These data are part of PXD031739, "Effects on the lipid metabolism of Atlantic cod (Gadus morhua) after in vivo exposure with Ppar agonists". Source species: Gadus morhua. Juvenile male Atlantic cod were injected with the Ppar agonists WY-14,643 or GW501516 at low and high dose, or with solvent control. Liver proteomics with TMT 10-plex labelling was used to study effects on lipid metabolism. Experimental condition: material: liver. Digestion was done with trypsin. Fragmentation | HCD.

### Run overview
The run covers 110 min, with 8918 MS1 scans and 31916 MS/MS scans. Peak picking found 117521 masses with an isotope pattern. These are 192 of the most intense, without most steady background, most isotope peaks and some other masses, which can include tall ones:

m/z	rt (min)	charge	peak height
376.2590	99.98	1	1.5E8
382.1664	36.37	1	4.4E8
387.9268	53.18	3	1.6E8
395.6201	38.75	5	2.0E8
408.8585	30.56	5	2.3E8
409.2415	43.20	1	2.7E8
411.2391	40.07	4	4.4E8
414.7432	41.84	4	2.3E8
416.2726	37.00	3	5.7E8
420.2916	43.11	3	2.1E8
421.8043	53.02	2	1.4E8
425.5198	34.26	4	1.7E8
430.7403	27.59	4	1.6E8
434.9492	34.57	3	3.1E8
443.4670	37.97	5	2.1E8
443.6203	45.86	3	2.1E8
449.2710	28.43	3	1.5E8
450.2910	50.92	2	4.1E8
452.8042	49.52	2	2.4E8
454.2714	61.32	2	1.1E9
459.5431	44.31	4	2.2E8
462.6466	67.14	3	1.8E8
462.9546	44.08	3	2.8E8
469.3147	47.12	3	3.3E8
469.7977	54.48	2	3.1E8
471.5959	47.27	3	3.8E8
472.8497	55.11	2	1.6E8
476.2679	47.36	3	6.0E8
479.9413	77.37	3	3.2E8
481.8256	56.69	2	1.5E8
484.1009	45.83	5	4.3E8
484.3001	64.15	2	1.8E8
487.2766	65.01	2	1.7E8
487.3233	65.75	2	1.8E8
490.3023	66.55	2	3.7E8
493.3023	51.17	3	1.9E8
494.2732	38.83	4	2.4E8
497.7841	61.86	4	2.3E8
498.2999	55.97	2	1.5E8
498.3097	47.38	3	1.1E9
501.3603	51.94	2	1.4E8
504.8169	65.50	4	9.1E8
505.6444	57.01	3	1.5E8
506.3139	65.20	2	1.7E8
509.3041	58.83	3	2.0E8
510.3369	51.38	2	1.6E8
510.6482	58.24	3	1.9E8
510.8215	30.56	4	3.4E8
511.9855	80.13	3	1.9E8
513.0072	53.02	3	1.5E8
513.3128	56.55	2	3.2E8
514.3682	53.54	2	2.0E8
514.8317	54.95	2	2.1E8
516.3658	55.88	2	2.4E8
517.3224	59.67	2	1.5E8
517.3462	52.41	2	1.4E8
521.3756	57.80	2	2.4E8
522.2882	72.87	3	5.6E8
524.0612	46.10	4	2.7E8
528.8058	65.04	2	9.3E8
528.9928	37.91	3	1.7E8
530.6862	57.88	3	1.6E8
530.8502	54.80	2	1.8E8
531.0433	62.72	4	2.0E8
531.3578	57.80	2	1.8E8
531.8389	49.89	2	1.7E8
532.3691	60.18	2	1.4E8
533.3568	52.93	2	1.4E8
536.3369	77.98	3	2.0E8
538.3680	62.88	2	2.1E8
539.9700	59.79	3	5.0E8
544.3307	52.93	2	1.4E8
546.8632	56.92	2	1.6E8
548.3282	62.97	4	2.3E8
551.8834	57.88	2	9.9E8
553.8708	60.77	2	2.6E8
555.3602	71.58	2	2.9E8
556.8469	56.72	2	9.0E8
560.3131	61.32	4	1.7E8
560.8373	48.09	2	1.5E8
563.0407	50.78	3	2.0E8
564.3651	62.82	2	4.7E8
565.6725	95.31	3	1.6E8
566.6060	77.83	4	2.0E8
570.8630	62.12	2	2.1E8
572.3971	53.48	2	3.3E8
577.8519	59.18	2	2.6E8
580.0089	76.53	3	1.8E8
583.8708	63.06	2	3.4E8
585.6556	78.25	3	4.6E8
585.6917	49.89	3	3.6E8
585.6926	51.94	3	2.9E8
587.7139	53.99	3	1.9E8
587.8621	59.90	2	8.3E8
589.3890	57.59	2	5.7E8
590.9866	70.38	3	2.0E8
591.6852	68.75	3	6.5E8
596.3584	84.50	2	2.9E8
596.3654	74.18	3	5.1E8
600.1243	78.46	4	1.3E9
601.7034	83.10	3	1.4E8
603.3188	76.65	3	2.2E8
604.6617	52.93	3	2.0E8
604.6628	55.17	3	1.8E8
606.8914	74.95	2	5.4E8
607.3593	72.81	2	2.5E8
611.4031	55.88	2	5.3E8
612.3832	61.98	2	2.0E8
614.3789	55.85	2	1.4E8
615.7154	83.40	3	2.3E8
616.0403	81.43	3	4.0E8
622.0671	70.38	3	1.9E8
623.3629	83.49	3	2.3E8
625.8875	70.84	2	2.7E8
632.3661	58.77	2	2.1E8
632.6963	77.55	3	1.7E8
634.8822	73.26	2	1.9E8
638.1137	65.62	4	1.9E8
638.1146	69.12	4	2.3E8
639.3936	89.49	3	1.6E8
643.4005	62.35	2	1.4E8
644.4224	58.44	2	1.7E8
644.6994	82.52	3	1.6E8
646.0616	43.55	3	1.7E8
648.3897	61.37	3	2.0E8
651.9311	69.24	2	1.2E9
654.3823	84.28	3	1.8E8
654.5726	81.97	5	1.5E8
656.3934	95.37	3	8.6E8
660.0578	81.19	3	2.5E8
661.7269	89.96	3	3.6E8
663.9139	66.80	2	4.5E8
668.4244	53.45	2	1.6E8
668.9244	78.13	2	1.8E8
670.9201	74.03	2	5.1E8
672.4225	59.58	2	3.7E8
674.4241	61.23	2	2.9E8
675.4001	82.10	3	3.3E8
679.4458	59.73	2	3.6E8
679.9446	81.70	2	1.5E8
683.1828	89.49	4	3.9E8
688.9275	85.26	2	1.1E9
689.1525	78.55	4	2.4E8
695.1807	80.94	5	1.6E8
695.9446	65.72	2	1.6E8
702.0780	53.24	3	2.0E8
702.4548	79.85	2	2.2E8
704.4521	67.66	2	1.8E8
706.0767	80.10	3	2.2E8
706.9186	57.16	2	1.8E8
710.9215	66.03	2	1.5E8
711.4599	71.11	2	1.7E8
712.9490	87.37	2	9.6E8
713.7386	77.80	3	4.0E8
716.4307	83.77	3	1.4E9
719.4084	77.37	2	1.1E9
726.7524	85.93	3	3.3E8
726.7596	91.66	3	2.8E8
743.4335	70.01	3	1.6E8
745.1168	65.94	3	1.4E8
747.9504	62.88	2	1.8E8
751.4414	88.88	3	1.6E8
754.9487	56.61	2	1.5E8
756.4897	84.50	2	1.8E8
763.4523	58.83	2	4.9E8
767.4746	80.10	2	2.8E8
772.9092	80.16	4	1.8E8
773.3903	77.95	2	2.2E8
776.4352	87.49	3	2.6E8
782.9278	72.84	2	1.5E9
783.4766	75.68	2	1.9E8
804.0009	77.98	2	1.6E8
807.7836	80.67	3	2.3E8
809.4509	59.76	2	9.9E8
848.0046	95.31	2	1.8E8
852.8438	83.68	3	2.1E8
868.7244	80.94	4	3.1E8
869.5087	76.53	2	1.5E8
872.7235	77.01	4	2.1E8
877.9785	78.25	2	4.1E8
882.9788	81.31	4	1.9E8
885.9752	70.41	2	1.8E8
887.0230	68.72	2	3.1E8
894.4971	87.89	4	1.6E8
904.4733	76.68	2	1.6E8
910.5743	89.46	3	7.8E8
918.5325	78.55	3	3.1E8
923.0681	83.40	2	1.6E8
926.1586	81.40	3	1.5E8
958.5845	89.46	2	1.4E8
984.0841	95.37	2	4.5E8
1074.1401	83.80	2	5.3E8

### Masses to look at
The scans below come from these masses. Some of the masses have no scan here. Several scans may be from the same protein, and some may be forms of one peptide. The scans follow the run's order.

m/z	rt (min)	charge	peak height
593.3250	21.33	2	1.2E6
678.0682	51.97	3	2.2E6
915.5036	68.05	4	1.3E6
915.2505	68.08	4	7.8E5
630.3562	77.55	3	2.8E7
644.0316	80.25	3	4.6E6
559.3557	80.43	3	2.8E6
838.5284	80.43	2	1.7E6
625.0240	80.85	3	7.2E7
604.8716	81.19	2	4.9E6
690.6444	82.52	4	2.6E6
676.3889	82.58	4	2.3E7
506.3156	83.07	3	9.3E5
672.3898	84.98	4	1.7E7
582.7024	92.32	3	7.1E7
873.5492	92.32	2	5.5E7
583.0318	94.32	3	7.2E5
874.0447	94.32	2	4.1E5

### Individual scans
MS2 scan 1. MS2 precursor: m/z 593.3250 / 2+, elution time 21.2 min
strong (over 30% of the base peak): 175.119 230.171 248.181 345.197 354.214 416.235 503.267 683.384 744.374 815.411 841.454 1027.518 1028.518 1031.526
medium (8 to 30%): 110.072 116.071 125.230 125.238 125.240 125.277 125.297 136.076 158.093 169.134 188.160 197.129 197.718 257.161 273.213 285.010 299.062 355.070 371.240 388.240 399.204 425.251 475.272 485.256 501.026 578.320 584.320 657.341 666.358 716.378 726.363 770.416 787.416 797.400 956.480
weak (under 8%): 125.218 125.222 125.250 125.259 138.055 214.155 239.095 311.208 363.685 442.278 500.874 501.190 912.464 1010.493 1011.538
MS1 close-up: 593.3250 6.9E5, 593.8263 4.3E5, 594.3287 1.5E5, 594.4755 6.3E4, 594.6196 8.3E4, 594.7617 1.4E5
Proposed peptide: [TMT6plex]-DASPGSAPVR (99%)
Protein: Hemoglobin subunit alpha-2 (hba2, O42425) (or a close relative)
Interpreted peaks: y1-NH3 158.093, int(PV-CO) 169.134, y1 175.119, int(PV) 197.129, tag ion 230.171, y2-NH3 257.161, b1 345.197, y3-NH3 354.214, y3 371.240, a2 388.240, b2 416.235, y4-NH3 425.251, y4 442.278, a3 475.272, b3-H2O 485.256, b3 503.267, precursor-H2O^2+ 584.320, b5 657.341, y7-NH3 666.358, y7 683.384, a6 716.378, b6-H2O 726.363, b6 744.374, y8 770.416, a7 787.416, b7-H2O 797.400, b7 815.411, y9 841.454, b8 912.464, b9 1011.538

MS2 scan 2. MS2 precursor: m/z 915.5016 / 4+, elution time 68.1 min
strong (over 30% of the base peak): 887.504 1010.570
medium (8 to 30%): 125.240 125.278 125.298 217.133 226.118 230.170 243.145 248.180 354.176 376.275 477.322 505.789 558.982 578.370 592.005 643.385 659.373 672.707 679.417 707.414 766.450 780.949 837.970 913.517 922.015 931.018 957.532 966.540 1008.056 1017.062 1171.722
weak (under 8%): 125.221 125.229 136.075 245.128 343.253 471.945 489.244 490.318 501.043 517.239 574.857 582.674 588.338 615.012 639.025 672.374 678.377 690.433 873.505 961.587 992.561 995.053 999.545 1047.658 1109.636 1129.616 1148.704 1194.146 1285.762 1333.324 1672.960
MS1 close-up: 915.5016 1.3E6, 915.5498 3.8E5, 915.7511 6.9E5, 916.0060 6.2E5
Proposed peptide: [TMT6plex]-K[TMT6plex]FLAETHQFNVSATPQQYVPFSTTTK[TMT6plex] as its M+1 isotope (90%) or [TMT6plex]-K[TMT6plex]FLAETHQFNVSATPQQ[Deamidated]YVPFSTTTK[TMT6plex] (5%)
A deamidated peptide is hard to tell from a heavier isotope of the unmodified one.
Protein: NADH dehydrogenase [ubiquinone] 1 alpha subcomplex subunit 12 (ndufa12, A0A8C4ZJ61)
Interpreted peaks for the leading candidate: imm Y 136.075, int(PF-CO) 217.133, int(PQ) 226.118, tag ion 230.170, int(PF) 245.128, int(PQQ) 354.176, y1 376.275, b8^3+ 471.945, y2 477.322, int(QFNV) 489.244, y7^2+ 505.789, int(PQQY) 517.239, b10^3+ 558.982, b6^2+ 574.857, y3 578.370, b11^3+ 592.005, b7^2+ 643.385, b14^3+ 678.377, y4 679.417, b8^2+ 707.414, y5 766.450, b9^2+ 780.949, b10^2+ 837.970, b11^2+ 887.504, y6 913.517, b12-H2O^2+ 922.015, b12^2+ 931.018, b13-H2O^2+ 957.532, b13^2+ 966.540, y7-H2O 992.561, b14-H2O^2+ 1008.056, y7 1010.570, b14^2+ 1017.062, b5 1047.658, y8 1109.636, b16^2+ 1129.616, b6 1148.704, b7 1285.762

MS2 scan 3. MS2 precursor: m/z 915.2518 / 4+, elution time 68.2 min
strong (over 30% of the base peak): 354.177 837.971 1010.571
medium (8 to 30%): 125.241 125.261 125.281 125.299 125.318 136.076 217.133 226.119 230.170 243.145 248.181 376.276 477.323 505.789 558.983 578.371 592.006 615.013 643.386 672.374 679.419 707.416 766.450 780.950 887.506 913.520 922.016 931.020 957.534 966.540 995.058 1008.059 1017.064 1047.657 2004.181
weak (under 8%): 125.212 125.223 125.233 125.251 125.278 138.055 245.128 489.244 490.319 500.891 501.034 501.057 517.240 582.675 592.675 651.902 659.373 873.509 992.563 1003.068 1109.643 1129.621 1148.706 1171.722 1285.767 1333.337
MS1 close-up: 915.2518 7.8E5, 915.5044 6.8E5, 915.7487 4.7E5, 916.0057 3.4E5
Proposed peptide: [TMT6plex]-K[TMT6plex]FLAETHQFNVSATPQQYVPFSTTTK[TMT6plex] (99%)
Protein: NADH dehydrogenase [ubiquinone] 1 alpha subcomplex subunit 12 (ndufa12, A0A8C4ZJ61)
Interpreted peaks: imm Y 136.076, int(PF-CO) 217.133, int(PQ) 226.119, tag ion 230.170, int(PF) 245.128, int(PQQ) 354.177, y1 376.276, y2 477.323, int(QFNV) 489.244, y7^2+ 505.789, int(PQQY) 517.240, b10^3+ 558.983, y3 578.371, b11^3+ 592.006, b7^2+ 643.386, y4 679.419, b8^2+ 707.416, y5 766.450, b9^2+ 780.950, b10^2+ 837.971, b11^2+ 887.506, y6 913.520, b12-H2O^2+ 922.016, b12^2+ 931.020, b13-H2O^2+ 957.534, b13^2+ 966.540, y7-H2O 992.563, b14-H2O^2+ 1008.059, y7 1010.571, b14^2+ 1017.064, b5 1047.657, y8 1109.643, b16^2+ 1129.621, b6 1148.706, b7 1285.767

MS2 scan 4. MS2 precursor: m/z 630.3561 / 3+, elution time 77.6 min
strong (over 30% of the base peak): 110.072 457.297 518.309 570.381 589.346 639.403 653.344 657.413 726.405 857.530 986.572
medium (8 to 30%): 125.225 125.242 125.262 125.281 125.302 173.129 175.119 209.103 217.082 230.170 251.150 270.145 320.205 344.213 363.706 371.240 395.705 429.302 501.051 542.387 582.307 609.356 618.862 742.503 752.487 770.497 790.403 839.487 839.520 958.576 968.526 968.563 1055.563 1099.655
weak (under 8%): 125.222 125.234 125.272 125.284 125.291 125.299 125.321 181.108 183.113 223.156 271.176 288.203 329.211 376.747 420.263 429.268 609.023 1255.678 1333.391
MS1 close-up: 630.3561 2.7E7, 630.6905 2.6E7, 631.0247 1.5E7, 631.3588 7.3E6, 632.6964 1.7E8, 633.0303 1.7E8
Proposed peptide: [TMT6plex]-GGLLSLSELHAFM[Oxidation]LR (99%)
Protein: Hemoglobin subunit alpha-2 (hba2, O42425) (or a close relative)
Interpreted peaks: imm H 110.072, y1 175.119, int(HA-CO) 181.108, int(HA) 209.103, int(SE) 217.082, int(LH-CO) 223.156, tag ion 230.170, int(LH) 251.150, y2-NH3 271.176, y2 288.203, b2 344.213, y6-CH4SO^2+ 363.706, y3-CH4SO 371.240, y6^2+ 395.705, a3 429.302, b3 457.297, y4-CH4SO 518.309, a4 542.387, b4 570.381, y4 582.307, y5-CH4SO 589.346, precursor-CH4SO^3+ 609.023, precursor-CH4SO^3+ M+1 609.356, b10^2+ 618.862, b5-H2O 639.403, y5 653.344, b5 657.413, y6-CH4SO 726.405, a6 742.503, b6-H2O 752.487, b6 770.497, y6 790.403, y7-CH4SO 839.487, b7-H2O 839.520, b7 857.530, a8 958.576, y8-CH4SO 968.526, b8-H2O 968.563, b8 986.572, y9-CH4SO 1055.563, b9 1099.655, y11-CH4SO 1255.678

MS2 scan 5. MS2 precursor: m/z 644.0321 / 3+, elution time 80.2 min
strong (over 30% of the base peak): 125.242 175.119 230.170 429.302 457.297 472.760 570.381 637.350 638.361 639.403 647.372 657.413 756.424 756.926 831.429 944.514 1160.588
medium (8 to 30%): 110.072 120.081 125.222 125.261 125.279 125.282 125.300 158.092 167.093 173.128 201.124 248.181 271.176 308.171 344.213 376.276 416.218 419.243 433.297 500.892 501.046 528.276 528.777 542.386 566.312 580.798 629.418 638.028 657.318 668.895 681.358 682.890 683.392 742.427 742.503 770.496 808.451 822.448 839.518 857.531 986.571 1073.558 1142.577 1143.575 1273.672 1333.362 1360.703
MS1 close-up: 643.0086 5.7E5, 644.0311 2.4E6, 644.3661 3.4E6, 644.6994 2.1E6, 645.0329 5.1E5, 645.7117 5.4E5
Against scan 4, the neutral mass is about 41.03 Da heavier. Recurring here: that scan's b2, b3, b4, b5, b6, b7, b8 and y1. Moved by the same mass, divided by the ion's charge: that scan's y6 to 831.429, y6^2+ to 416.218.
Proposed peptide: [TMT6plex]-GGLLSLSELH[Carbamidomethyl]AFMLR (90%)
Protein: Hemoglobin subunit alpha-2 (hba2, O42425) (or a close relative)
Interpreted peaks: imm H 110.072, imm F 120.081, y1-NH3 158.092, int(LS-CO) 173.128, y1 175.119, int(LS) 201.124, tag ion 230.170, y2-NH3 271.176, int(LH[Carbamidomethyl]) 308.171, b2 344.213, y6^2+ 416.218, y3 419.243, a3 429.302, b3 457.297, y7^2+ 472.760, y8-H2O^2+ 528.276, y8-H2O^2+ M+1 528.777, a4 542.386, y4 566.312, b4 570.381, y9^2+ 580.798, a5 629.418, y5 637.350, precursor-H2O^3+ 638.028, precursor-NH3^3+ 638.361, b5-H2O 639.403, b10^2+ 647.372, b5 657.413, b11^2+ 682.890, b11^2+ M+1 683.392, a6 742.503, b12^2+ 756.424, b12^2+ M+1 756.926, b6 770.496, y14^2+ 822.448, y6 831.429, b7-H2O 839.518, b7 857.531, y7 944.514, b8 986.571, y8 1073.558, y9-H2O 1142.577, y9 1160.588, y10 1273.672, y11 1360.703

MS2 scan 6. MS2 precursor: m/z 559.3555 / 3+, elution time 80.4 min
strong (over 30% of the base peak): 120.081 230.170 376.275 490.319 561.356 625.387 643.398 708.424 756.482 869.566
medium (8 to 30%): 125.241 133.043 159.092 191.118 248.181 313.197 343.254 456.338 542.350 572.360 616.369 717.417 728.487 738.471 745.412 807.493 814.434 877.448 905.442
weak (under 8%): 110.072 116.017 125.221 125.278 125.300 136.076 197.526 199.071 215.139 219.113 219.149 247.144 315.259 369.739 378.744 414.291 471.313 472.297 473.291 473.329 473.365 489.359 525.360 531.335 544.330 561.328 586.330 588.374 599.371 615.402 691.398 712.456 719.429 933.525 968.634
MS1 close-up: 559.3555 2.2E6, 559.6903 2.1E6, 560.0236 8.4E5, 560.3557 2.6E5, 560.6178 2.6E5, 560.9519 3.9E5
Proposed peptide: [TMT6plex]-LAGATLLVFANK[TMT6plex] (99%)
Protein: ADP-ribosylation factor-like protein 2 (arl2, A0A8C4ZEW8)
Interpreted peaks: imm F 120.081, int(FA-CO) 191.118, int(TL) 215.139, int(FA) 219.113, int(VF-CO) 219.149, tag ion 230.170, int(VF) 247.144, a1 315.259, b1 343.254, y1 376.275, b2 414.291, b3 471.313, y2-NH3 473.291, y2 490.319, b4 542.350, y3-NH3 544.330, y3 561.356, a5 615.402, b5-H2O 625.387, b5 643.398, y4-NH3 691.398, y4 708.424, a6 728.487, b6-H2O 738.471, b6 756.482, y5 807.493, b7 869.566, b8 968.634

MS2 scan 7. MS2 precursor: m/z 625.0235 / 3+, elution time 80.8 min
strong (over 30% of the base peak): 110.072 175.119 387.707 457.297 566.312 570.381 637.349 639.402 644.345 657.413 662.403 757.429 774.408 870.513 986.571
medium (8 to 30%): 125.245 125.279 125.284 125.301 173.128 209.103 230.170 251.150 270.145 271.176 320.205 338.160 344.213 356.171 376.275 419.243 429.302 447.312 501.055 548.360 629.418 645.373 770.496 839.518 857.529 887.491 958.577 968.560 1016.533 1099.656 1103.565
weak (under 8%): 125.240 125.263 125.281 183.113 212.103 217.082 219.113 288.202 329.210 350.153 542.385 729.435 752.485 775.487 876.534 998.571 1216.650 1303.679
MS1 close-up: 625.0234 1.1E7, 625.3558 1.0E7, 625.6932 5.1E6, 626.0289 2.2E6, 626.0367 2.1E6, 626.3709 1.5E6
Against scan 5, the neutral mass is about 57.03 Da lighter. Shared peaks include scan 5's b5, b6, b7, b8, y1, y3, y4 and y5. Moved by the same mass, divided by the ion's charge: that scan's y6 to 774.408, y6^2+ to 387.707, y7 to 887.491, y8 to 1016.533, y9 to 1103.565.
Proposed peptide: [TMT6plex]-GGLLSLSELHAFMLR (99%)
Protein: Hemoglobin subunit alpha-2 (hba2, O42425) (or a close relative)
Interpreted peaks: imm H 110.072, y1 175.119, int(HA) 209.103, int(SE) 217.082, int(AF) 219.113, tag ion 230.170, int(LH) 251.150, y2-NH3 271.176, y2 288.202, b2 344.213, int(AFM) 350.153, int(HAF) 356.171, y6^2+ 387.707, y3 419.243, a3 429.302, b3 457.297, a4 542.385, y4 566.312, b4 570.381, a5 629.418, y5 637.349, b5-H2O 639.402, b11-H2O^2+ 645.373, b5 657.413, b6-H2O 752.485, b6 770.496, y6 774.408, b7-H2O 839.518, b7 857.529, y7 887.491, a8 958.577, b8-H2O 968.560, b8 986.571, y8 1016.533, b9 1099.656, y9 1103.565, y10 1216.650, y11 1303.679

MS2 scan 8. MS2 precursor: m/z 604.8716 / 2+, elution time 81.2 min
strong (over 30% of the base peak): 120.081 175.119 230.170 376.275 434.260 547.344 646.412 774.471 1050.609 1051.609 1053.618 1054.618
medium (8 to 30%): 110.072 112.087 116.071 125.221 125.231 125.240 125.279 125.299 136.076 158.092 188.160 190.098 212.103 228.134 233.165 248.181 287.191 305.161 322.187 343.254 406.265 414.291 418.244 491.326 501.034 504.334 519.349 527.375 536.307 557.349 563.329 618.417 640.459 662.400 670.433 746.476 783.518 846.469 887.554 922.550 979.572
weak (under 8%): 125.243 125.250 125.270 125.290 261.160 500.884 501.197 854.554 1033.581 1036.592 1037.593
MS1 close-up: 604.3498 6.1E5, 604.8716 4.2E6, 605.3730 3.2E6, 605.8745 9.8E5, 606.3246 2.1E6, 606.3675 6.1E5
Proposed peptide: [TMT6plex]-GFLVQLFR (99%)
Protein: NADH dehydrogenase [ubiquinone] 1 alpha subcomplex subunit 12 (ndufa12, A0A8C4ZJ61)
Interpreted peaks: imm R-NH3 112.087, imm F 120.081, y1-NH3 158.092, y1 175.119, int(VQ) 228.134, tag ion 230.170, int(FL-CO) 233.165, int(FL) 261.160, b1 287.191, y2-NH3 305.161, y2 322.187, a2 406.265, y3-NH3 418.244, b2 434.260, a3 519.349, b3 547.344, y4 563.329, a4 618.417, b4 646.412, y5 662.400, a5 746.476, b5 774.471, b6 887.554, y7 922.550

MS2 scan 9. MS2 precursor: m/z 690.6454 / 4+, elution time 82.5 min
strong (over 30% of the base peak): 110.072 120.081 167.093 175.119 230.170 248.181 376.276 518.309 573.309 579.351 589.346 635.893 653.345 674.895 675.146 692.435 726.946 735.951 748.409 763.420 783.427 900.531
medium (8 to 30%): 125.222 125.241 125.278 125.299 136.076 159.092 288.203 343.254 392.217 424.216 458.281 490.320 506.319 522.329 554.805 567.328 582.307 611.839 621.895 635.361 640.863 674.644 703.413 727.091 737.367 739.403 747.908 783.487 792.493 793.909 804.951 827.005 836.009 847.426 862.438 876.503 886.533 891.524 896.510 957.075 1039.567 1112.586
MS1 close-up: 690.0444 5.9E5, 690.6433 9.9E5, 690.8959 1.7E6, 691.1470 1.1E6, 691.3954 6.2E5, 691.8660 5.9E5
Compared with scan 4, this peptide measures about 870.51 Da heavier. Recurring here: that scan's y1, y2, y4 and y5.
Proposed peptide: [TMT6plex]-IDDLK[TMT6plex]GGLLSLSELH[Carbamidomethyl]AFM[Oxidation]LR (90%)
Protein: Hemoglobin subunit alpha-2 (hba2, O42425) (or a close relative)
Interpreted peaks: imm H 110.072, imm F 120.081, y1 175.119, tag ion 230.170, y2 288.203, b1 343.254, y6-CH4SO^2+ 392.217, y6^2+ 424.216, b2 458.281, y4-CH4SO 518.309, b5^2+ 522.329, b3 573.309, b7^2+ 579.351, y4 582.307, y5-CH4SO 589.346, b8^2+ 635.893, y5 653.345, precursor-CH4SO^4+ 674.644, precursor-CH4SO^4+ M+1 674.895, precursor-CH4SO^4+ M+2 675.146, b9^2+ 692.435, b10-H2O^2+ 726.946, b10^2+ 735.951, y6-CH4SO 783.427, b11-H2O^2+ 783.487, b11^2+ 792.493, b12-H2O^2+ 827.005, b12^2+ 836.009, y6 847.426, b13-H2O^2+ 891.524, y7-CH4SO 896.510, b13^2+ 900.531, b14^2+ 957.075, y9-CH4SO 1112.586

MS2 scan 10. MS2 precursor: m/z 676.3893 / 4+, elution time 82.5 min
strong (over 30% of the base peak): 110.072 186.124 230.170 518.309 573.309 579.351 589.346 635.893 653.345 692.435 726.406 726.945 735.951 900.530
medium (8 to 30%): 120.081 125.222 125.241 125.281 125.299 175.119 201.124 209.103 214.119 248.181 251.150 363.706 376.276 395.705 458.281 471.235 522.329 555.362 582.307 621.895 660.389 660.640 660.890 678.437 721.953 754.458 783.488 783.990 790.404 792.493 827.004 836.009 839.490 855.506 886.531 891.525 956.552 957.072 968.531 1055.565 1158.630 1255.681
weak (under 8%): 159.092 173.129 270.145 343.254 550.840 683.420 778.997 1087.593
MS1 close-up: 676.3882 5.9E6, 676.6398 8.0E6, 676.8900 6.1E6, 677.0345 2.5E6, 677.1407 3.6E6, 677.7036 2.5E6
Relative to scan 9, this peptide measures about 57.02 Da lighter. Shared peaks include scan 9's b10^2+, b11^2+, b12^2+, b13^2+, b14^2+, y1, y4 and y5. Shifted by that mass, divided by the ion's charge: that scan's y6 to 790.404, y6^2+ to 395.705.
Proposed peptide: [TMT6plex]-IDDLK[TMT6plex]GGLLSLSELHAFM[Oxidation]LR (99%)
Protein: Hemoglobin subunit alpha-2 (hba2, O42425) (or a close relative)
Interpreted peaks: imm H 110.072, imm F 120.081, int(LS-CO) 173.129, y1 175.119, int(LS) 201.124, int(HA) 209.103, tag ion 230.170, int(LH) 251.150, b1 343.254, y6-CH4SO^2+ 363.706, y6^2+ 395.705, b2 458.281, y4-CH4SO 518.309, b5^2+ 522.329, b6^2+ 550.840, b3 573.309, b7^2+ 579.351, y4 582.307, y5-CH4SO 589.346, b8^2+ 635.893, y5 653.345, precursor-CH4SO^4+ 660.389, precursor-CH4SO^4+ M+1 660.640, precursor-CH4SO^4+ M+2 660.890, b9^2+ 692.435, y6-CH4SO 726.406, b10-H2O^2+ 726.945, b10^2+ 735.951, b11-H2O^2+ 783.488, b11-H2O^2+ M+1 783.990, y6 790.404, b11^2+ 792.493, b12-H2O^2+ 827.004, b12^2+ 836.009, y7-CH4SO 839.490, b13-H2O^2+ 891.525, b13^2+ 900.530, b14^2+ 957.072, y8-CH4SO 968.531, y9-CH4SO 1055.565, y11-CH4SO 1255.681

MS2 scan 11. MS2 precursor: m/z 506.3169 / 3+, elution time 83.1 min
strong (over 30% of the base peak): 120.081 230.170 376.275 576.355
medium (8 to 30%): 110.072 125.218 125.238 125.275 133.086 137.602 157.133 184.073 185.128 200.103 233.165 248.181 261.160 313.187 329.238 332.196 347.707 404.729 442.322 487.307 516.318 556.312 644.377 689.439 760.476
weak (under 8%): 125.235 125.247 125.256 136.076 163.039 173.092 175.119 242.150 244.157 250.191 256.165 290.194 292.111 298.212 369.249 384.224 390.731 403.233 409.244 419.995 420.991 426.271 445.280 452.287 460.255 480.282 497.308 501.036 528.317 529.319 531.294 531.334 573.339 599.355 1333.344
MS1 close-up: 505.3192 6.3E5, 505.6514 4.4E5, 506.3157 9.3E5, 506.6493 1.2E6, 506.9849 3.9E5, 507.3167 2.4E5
Proposed peptide: FLAQLALALAEK[TMT6plex] (99%)
Protein: Hemoglobin subunit alpha-2 (hba2, O42425) (or a close relative)
Interpreted peaks: imm F 120.081, int(LA-CO) 157.133, int(LA) 185.128, int(AQ) 200.103, tag ion 230.170, a2 233.165, int(QL) 242.150, y2-H2O^2+ 244.157, int(ALA) 256.165, b2 261.160, int(LAL) 298.212, int(LAQ) 313.187, b3 332.196, int(LALA) 369.249, y1 376.275, int(AQLA) 384.224, int(LAQL) 426.271, b4 460.255, y2-H2O 487.307, b5-NH3 556.312, b5 573.339, y3 576.355, b6 644.377, y4 689.439, y5 760.476

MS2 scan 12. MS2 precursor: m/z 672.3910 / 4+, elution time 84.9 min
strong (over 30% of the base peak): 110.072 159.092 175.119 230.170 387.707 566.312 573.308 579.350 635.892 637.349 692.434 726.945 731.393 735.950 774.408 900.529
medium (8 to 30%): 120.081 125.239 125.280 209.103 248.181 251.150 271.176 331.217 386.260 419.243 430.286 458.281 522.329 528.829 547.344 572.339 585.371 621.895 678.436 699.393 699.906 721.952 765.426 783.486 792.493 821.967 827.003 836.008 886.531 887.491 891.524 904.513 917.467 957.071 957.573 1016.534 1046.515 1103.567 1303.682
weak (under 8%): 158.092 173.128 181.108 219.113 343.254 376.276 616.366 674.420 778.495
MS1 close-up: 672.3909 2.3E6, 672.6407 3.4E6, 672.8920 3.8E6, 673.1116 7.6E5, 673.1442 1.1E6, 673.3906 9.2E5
Against scan 10, the neutral mass is about 15.99 Da lighter. Recurring here: that scan's b8^2+, b9^2+, b10^2+, b11^2+, b12^2+, b13^2+, b14^2+ and y1. Shifted by that mass, divided by the ion's charge: scan 10's y4 to 566.312, y5 to 637.349, y6 to 774.408, y6^2+ to 387.707.
Proposed peptide: [TMT6plex]-IDDLK[TMT6plex]GGLLSLSELHAFMLR (99%)
Protein: Hemoglobin subunit alpha-2 (hba2, O42425) (or a close relative)
Interpreted peaks: imm H 110.072, imm F 120.081, y1-NH3 158.092, y1 175.119, int(HA-CO) 181.108, int(HA) 209.103, int(AF) 219.113, tag ion 230.170, int(LH) 251.150, y2-NH3 271.176, b1 343.254, y6^2+ 387.707, y3 419.243, a2 430.286, b2 458.281, b5^2+ 522.329, y4 566.312, b3 573.308, b7^2+ 579.350, b8^2+ 635.892, y5 637.349, b9^2+ 692.434, b10-H2O^2+ 726.945, b10^2+ 735.950, y13^2+ 765.426, y6 774.408, b11-H2O^2+ 783.486, b11^2+ 792.493, b12-H2O^2+ 827.003, b12^2+ 836.008, y7 887.491, b13-H2O^2+ 891.524, b13^2+ 900.529, b14^2+ 957.071, b14^2+ M+1 957.573, y8 1016.534, y9 1103.567, y11 1303.682
Likely co-fragmented peptide: [TMT6plex]-TVWDWELMNDIK[TMT6plex]PIWQR, charge 4, m/z 672.87; its peaks: b3 616.366, y5 699.393, b4 731.393, b5 917.467, b6 1046.515

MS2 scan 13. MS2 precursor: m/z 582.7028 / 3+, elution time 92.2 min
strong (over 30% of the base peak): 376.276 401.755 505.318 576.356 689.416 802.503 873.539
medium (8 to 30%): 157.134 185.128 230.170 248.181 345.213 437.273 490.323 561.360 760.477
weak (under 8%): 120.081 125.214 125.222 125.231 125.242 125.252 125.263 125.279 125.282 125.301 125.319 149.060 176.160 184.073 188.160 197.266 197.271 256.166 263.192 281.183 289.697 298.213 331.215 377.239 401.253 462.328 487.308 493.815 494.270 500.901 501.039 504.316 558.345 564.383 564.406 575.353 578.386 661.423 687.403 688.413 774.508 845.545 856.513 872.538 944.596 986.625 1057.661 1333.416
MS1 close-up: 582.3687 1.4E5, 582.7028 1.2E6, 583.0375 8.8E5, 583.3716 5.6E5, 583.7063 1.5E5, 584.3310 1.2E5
Relative to scan 11, this peptide measures about 229.16 Da heavier. Shared peaks include scan 11's y1, y3 and y5. Shifted by that mass: that scan's b2 to 490.323, b3 to 561.360, b4 to 689.416, b5 to 802.503, b6 to 873.539.
Proposed peptide: [TMT6plex]-FLAQLALALAEK[TMT6plex] (99%)
Protein: Hemoglobin subunit alpha-2 (hba2, O42425) (or a close relative)
Interpreted peaks: imm F 120.081, int(LA-CO) 157.134, int(LA) 185.128, tag ion 230.170, int(ALA) 256.166, int(LAL) 298.213, y1 376.276, b1 377.239, a2 462.328, y2-H2O 487.308, b2 490.323, y2 505.318, y3-H2O 558.345, b3 561.360, y3 576.356, a4 661.423, b4 689.416, y5 760.477, a5 774.508, b5 802.503, a6 845.545, b6-NH3 856.513, b6 873.539, y7 944.596, b7 986.625, b8 1057.661

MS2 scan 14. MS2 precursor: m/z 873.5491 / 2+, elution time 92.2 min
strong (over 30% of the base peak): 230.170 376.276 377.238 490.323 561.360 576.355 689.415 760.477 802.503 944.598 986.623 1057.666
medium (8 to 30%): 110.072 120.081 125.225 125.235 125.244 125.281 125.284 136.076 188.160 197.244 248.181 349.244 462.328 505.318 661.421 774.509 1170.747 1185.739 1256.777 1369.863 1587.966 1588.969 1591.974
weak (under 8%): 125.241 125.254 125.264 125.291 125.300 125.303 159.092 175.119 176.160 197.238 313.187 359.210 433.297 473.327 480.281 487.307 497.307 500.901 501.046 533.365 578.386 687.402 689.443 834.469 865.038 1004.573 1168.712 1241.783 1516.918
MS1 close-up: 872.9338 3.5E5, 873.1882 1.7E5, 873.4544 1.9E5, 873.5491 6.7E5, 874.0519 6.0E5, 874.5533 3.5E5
Same neutral mass as scan 13, at another charge and at about the same time. Shared peaks include that scan's b5, b7, b8, y1, y2, y3, y5 and y7.
Proposed peptide: [TMT6plex]-FLAQLALALAEK[TMT6plex] (99%)
Protein: Hemoglobin subunit alpha-2 (hba2, O42425) (or a close relative)
Interpreted peaks: imm F 120.081, tag ion 230.170, int(LAQ) 313.187, a1 349.244, y1 376.276, b1 377.238, a2 462.328, y2-H2O 487.307, b2 490.323, y2 505.318, a3 533.365, b3 561.360, y3 576.355, a4 661.421, b4 689.415, y4 689.443, y5 760.477, a5 774.509, b5 802.503, precursor-NH3^2+ 865.038, y7 944.598, b7 986.623, b8 1057.666, y9-NH3 1168.712, b9 1170.747, y9 1185.739, b10 1241.783, y10 1256.777, y11 1369.863

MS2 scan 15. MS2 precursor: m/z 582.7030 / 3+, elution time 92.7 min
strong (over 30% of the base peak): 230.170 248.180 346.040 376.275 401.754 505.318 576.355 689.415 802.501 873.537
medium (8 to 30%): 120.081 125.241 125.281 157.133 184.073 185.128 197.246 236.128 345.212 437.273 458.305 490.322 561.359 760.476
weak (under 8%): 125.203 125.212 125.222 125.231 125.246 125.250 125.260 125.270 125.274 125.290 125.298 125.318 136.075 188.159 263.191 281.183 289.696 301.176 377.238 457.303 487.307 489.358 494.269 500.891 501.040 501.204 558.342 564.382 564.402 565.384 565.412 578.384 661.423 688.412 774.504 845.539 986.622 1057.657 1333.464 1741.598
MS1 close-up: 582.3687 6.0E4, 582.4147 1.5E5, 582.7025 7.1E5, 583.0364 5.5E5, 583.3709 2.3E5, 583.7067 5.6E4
Same precursor as scan 13. Shared peaks include that scan's b5, b6, b7, b8, y1, y2, y3 and y5.
Proposed peptide: [TMT6plex]-FLAQLALALAEK[TMT6plex] (99%)
Protein: Hemoglobin subunit alpha-2 (hba2, O42425) (or a close relative)
Interpreted peaks: imm F 120.081, int(LA-CO) 157.133, int(LA) 185.128, tag ion 230.170, y1 376.275, b1 377.238, y2-H2O 487.307, b2 490.322, y2 505.318, y3-H2O 558.342, b3 561.359, y3 576.355, a4 661.423, b4 689.415, y5 760.476, a5 774.504, b5 802.501, a6 845.539, b6 873.537, b7 986.622, b8 1057.657

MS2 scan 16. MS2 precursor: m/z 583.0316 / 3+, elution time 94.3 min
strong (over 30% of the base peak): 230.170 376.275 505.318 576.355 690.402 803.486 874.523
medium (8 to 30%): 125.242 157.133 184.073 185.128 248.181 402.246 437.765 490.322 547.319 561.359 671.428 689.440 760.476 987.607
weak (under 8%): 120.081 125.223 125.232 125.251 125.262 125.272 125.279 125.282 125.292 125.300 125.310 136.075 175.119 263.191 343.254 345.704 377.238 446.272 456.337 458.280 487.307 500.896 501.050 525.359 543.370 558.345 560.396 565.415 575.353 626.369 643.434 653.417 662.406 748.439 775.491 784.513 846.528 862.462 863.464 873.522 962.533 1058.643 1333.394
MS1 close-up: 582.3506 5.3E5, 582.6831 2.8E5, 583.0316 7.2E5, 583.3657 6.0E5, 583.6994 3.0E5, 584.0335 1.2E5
Against scan 15, the neutral mass is about 0.99 Da heavier. Shared peaks include scan 15's b1, b2, b3, y1, y2, y3 and y5. Moved by the same mass: scan 15's b4 to 690.402, b5 to 803.486, b6 to 874.523, b7 to 987.607, b8 to 1058.643.
Proposed peptide: [TMT6plex]-FLAQ[Deamidated]LALALAEK[TMT6plex] (99%)
Protein: Hemoglobin subunit alpha-2 (hba2, O42425) (or a close relative)
Interpreted peaks: imm F 120.081, int(LA-CO) 157.133, int(LA) 185.128, tag ion 230.170, y1 376.275, b1 377.238, y2-H2O 487.307, b2 490.322, y2 505.318, y3-H2O 558.345, b3 561.359, y3 576.355, a4 662.406, y4-H2O 671.428, y4 689.440, b4 690.402, y5 760.476, a5 775.491, b5 803.486, a6 846.528, b6 874.523, b7 987.607, b8 1058.643

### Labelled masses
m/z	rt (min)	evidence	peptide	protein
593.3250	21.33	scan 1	[TMT6plex]-DASPGSAPVR	hba2 (or a close relative)
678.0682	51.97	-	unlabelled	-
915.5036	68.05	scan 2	[TMT6plex]-K[TMT6plex]FLAETHQFNVSATPQQYVPFSTTTK[TMT6plex] as its M+1 isotope	ndufa12
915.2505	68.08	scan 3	[TMT6plex]-K[TMT6plex]FLAETHQFNVSATPQQYVPFSTTTK[TMT6plex]	ndufa12
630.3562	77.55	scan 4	[TMT6plex]-GGLLSLSELHAFM[Oxidation]LR	hba2 (or a close relative)
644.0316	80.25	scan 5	[TMT6plex]-GGLLSLSELH[Carbamidomethyl]AFMLR	hba2 (or a close relative)
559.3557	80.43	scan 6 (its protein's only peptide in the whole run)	[TMT6plex]-LAGATLLVFANK[TMT6plex]	arl2 (rests on one peptide)
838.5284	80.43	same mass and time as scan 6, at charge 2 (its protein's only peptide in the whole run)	[TMT6plex]-LAGATLLVFANK[TMT6plex]	arl2 (rests on one peptide)
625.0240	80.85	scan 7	[TMT6plex]-GGLLSLSELHAFMLR	hba2 (or a close relative)
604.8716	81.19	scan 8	[TMT6plex]-GFLVQLFR	ndufa12
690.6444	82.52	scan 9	[TMT6plex]-IDDLK[TMT6plex]GGLLSLSELH[Carbamidomethyl]AFM[Oxidation]LR	hba2 (or a close relative)
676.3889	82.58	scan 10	[TMT6plex]-IDDLK[TMT6plex]GGLLSLSELHAFM[Oxidation]LR	hba2 (or a close relative)
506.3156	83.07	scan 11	FLAQLALALAEK[TMT6plex]	hba2 (or a close relative)
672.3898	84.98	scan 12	[TMT6plex]-IDDLK[TMT6plex]GGLLSLSELHAFMLR	hba2 (or a close relative)
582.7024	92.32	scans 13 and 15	[TMT6plex]-FLAQLALALAEK[TMT6plex]	hba2 (or a close relative)
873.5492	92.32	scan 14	[TMT6plex]-FLAQLALALAEK[TMT6plex]	hba2 (or a close relative)
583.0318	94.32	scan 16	[TMT6plex]-FLAQ[Deamidated]LALALAEK[TMT6plex]	hba2 (or a close relative)
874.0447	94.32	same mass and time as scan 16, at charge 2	[TMT6plex]-FLAQ[Deamidated]LALALAEK[TMT6plex]	hba2 (or a close relative)

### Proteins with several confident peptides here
- Scans 1, 4, 5, 7, 9, 10, 11, 12, 13, 14, 15 and 16: 4 peptides of Hemoglobin subunit alpha-2 (hba2, O42425). These scans cover residues 49-58, 75-94 and 130-141 of its 143 residues.
- Scans 2, 3 and 8: 2 peptides of NADH dehydrogenase [ubiquinone] 1 alpha subcomplex subunit 12 (ndufa12, A0A8C4ZJ61). These scans cover residues 23-30 and 109-134 of its 145 residues.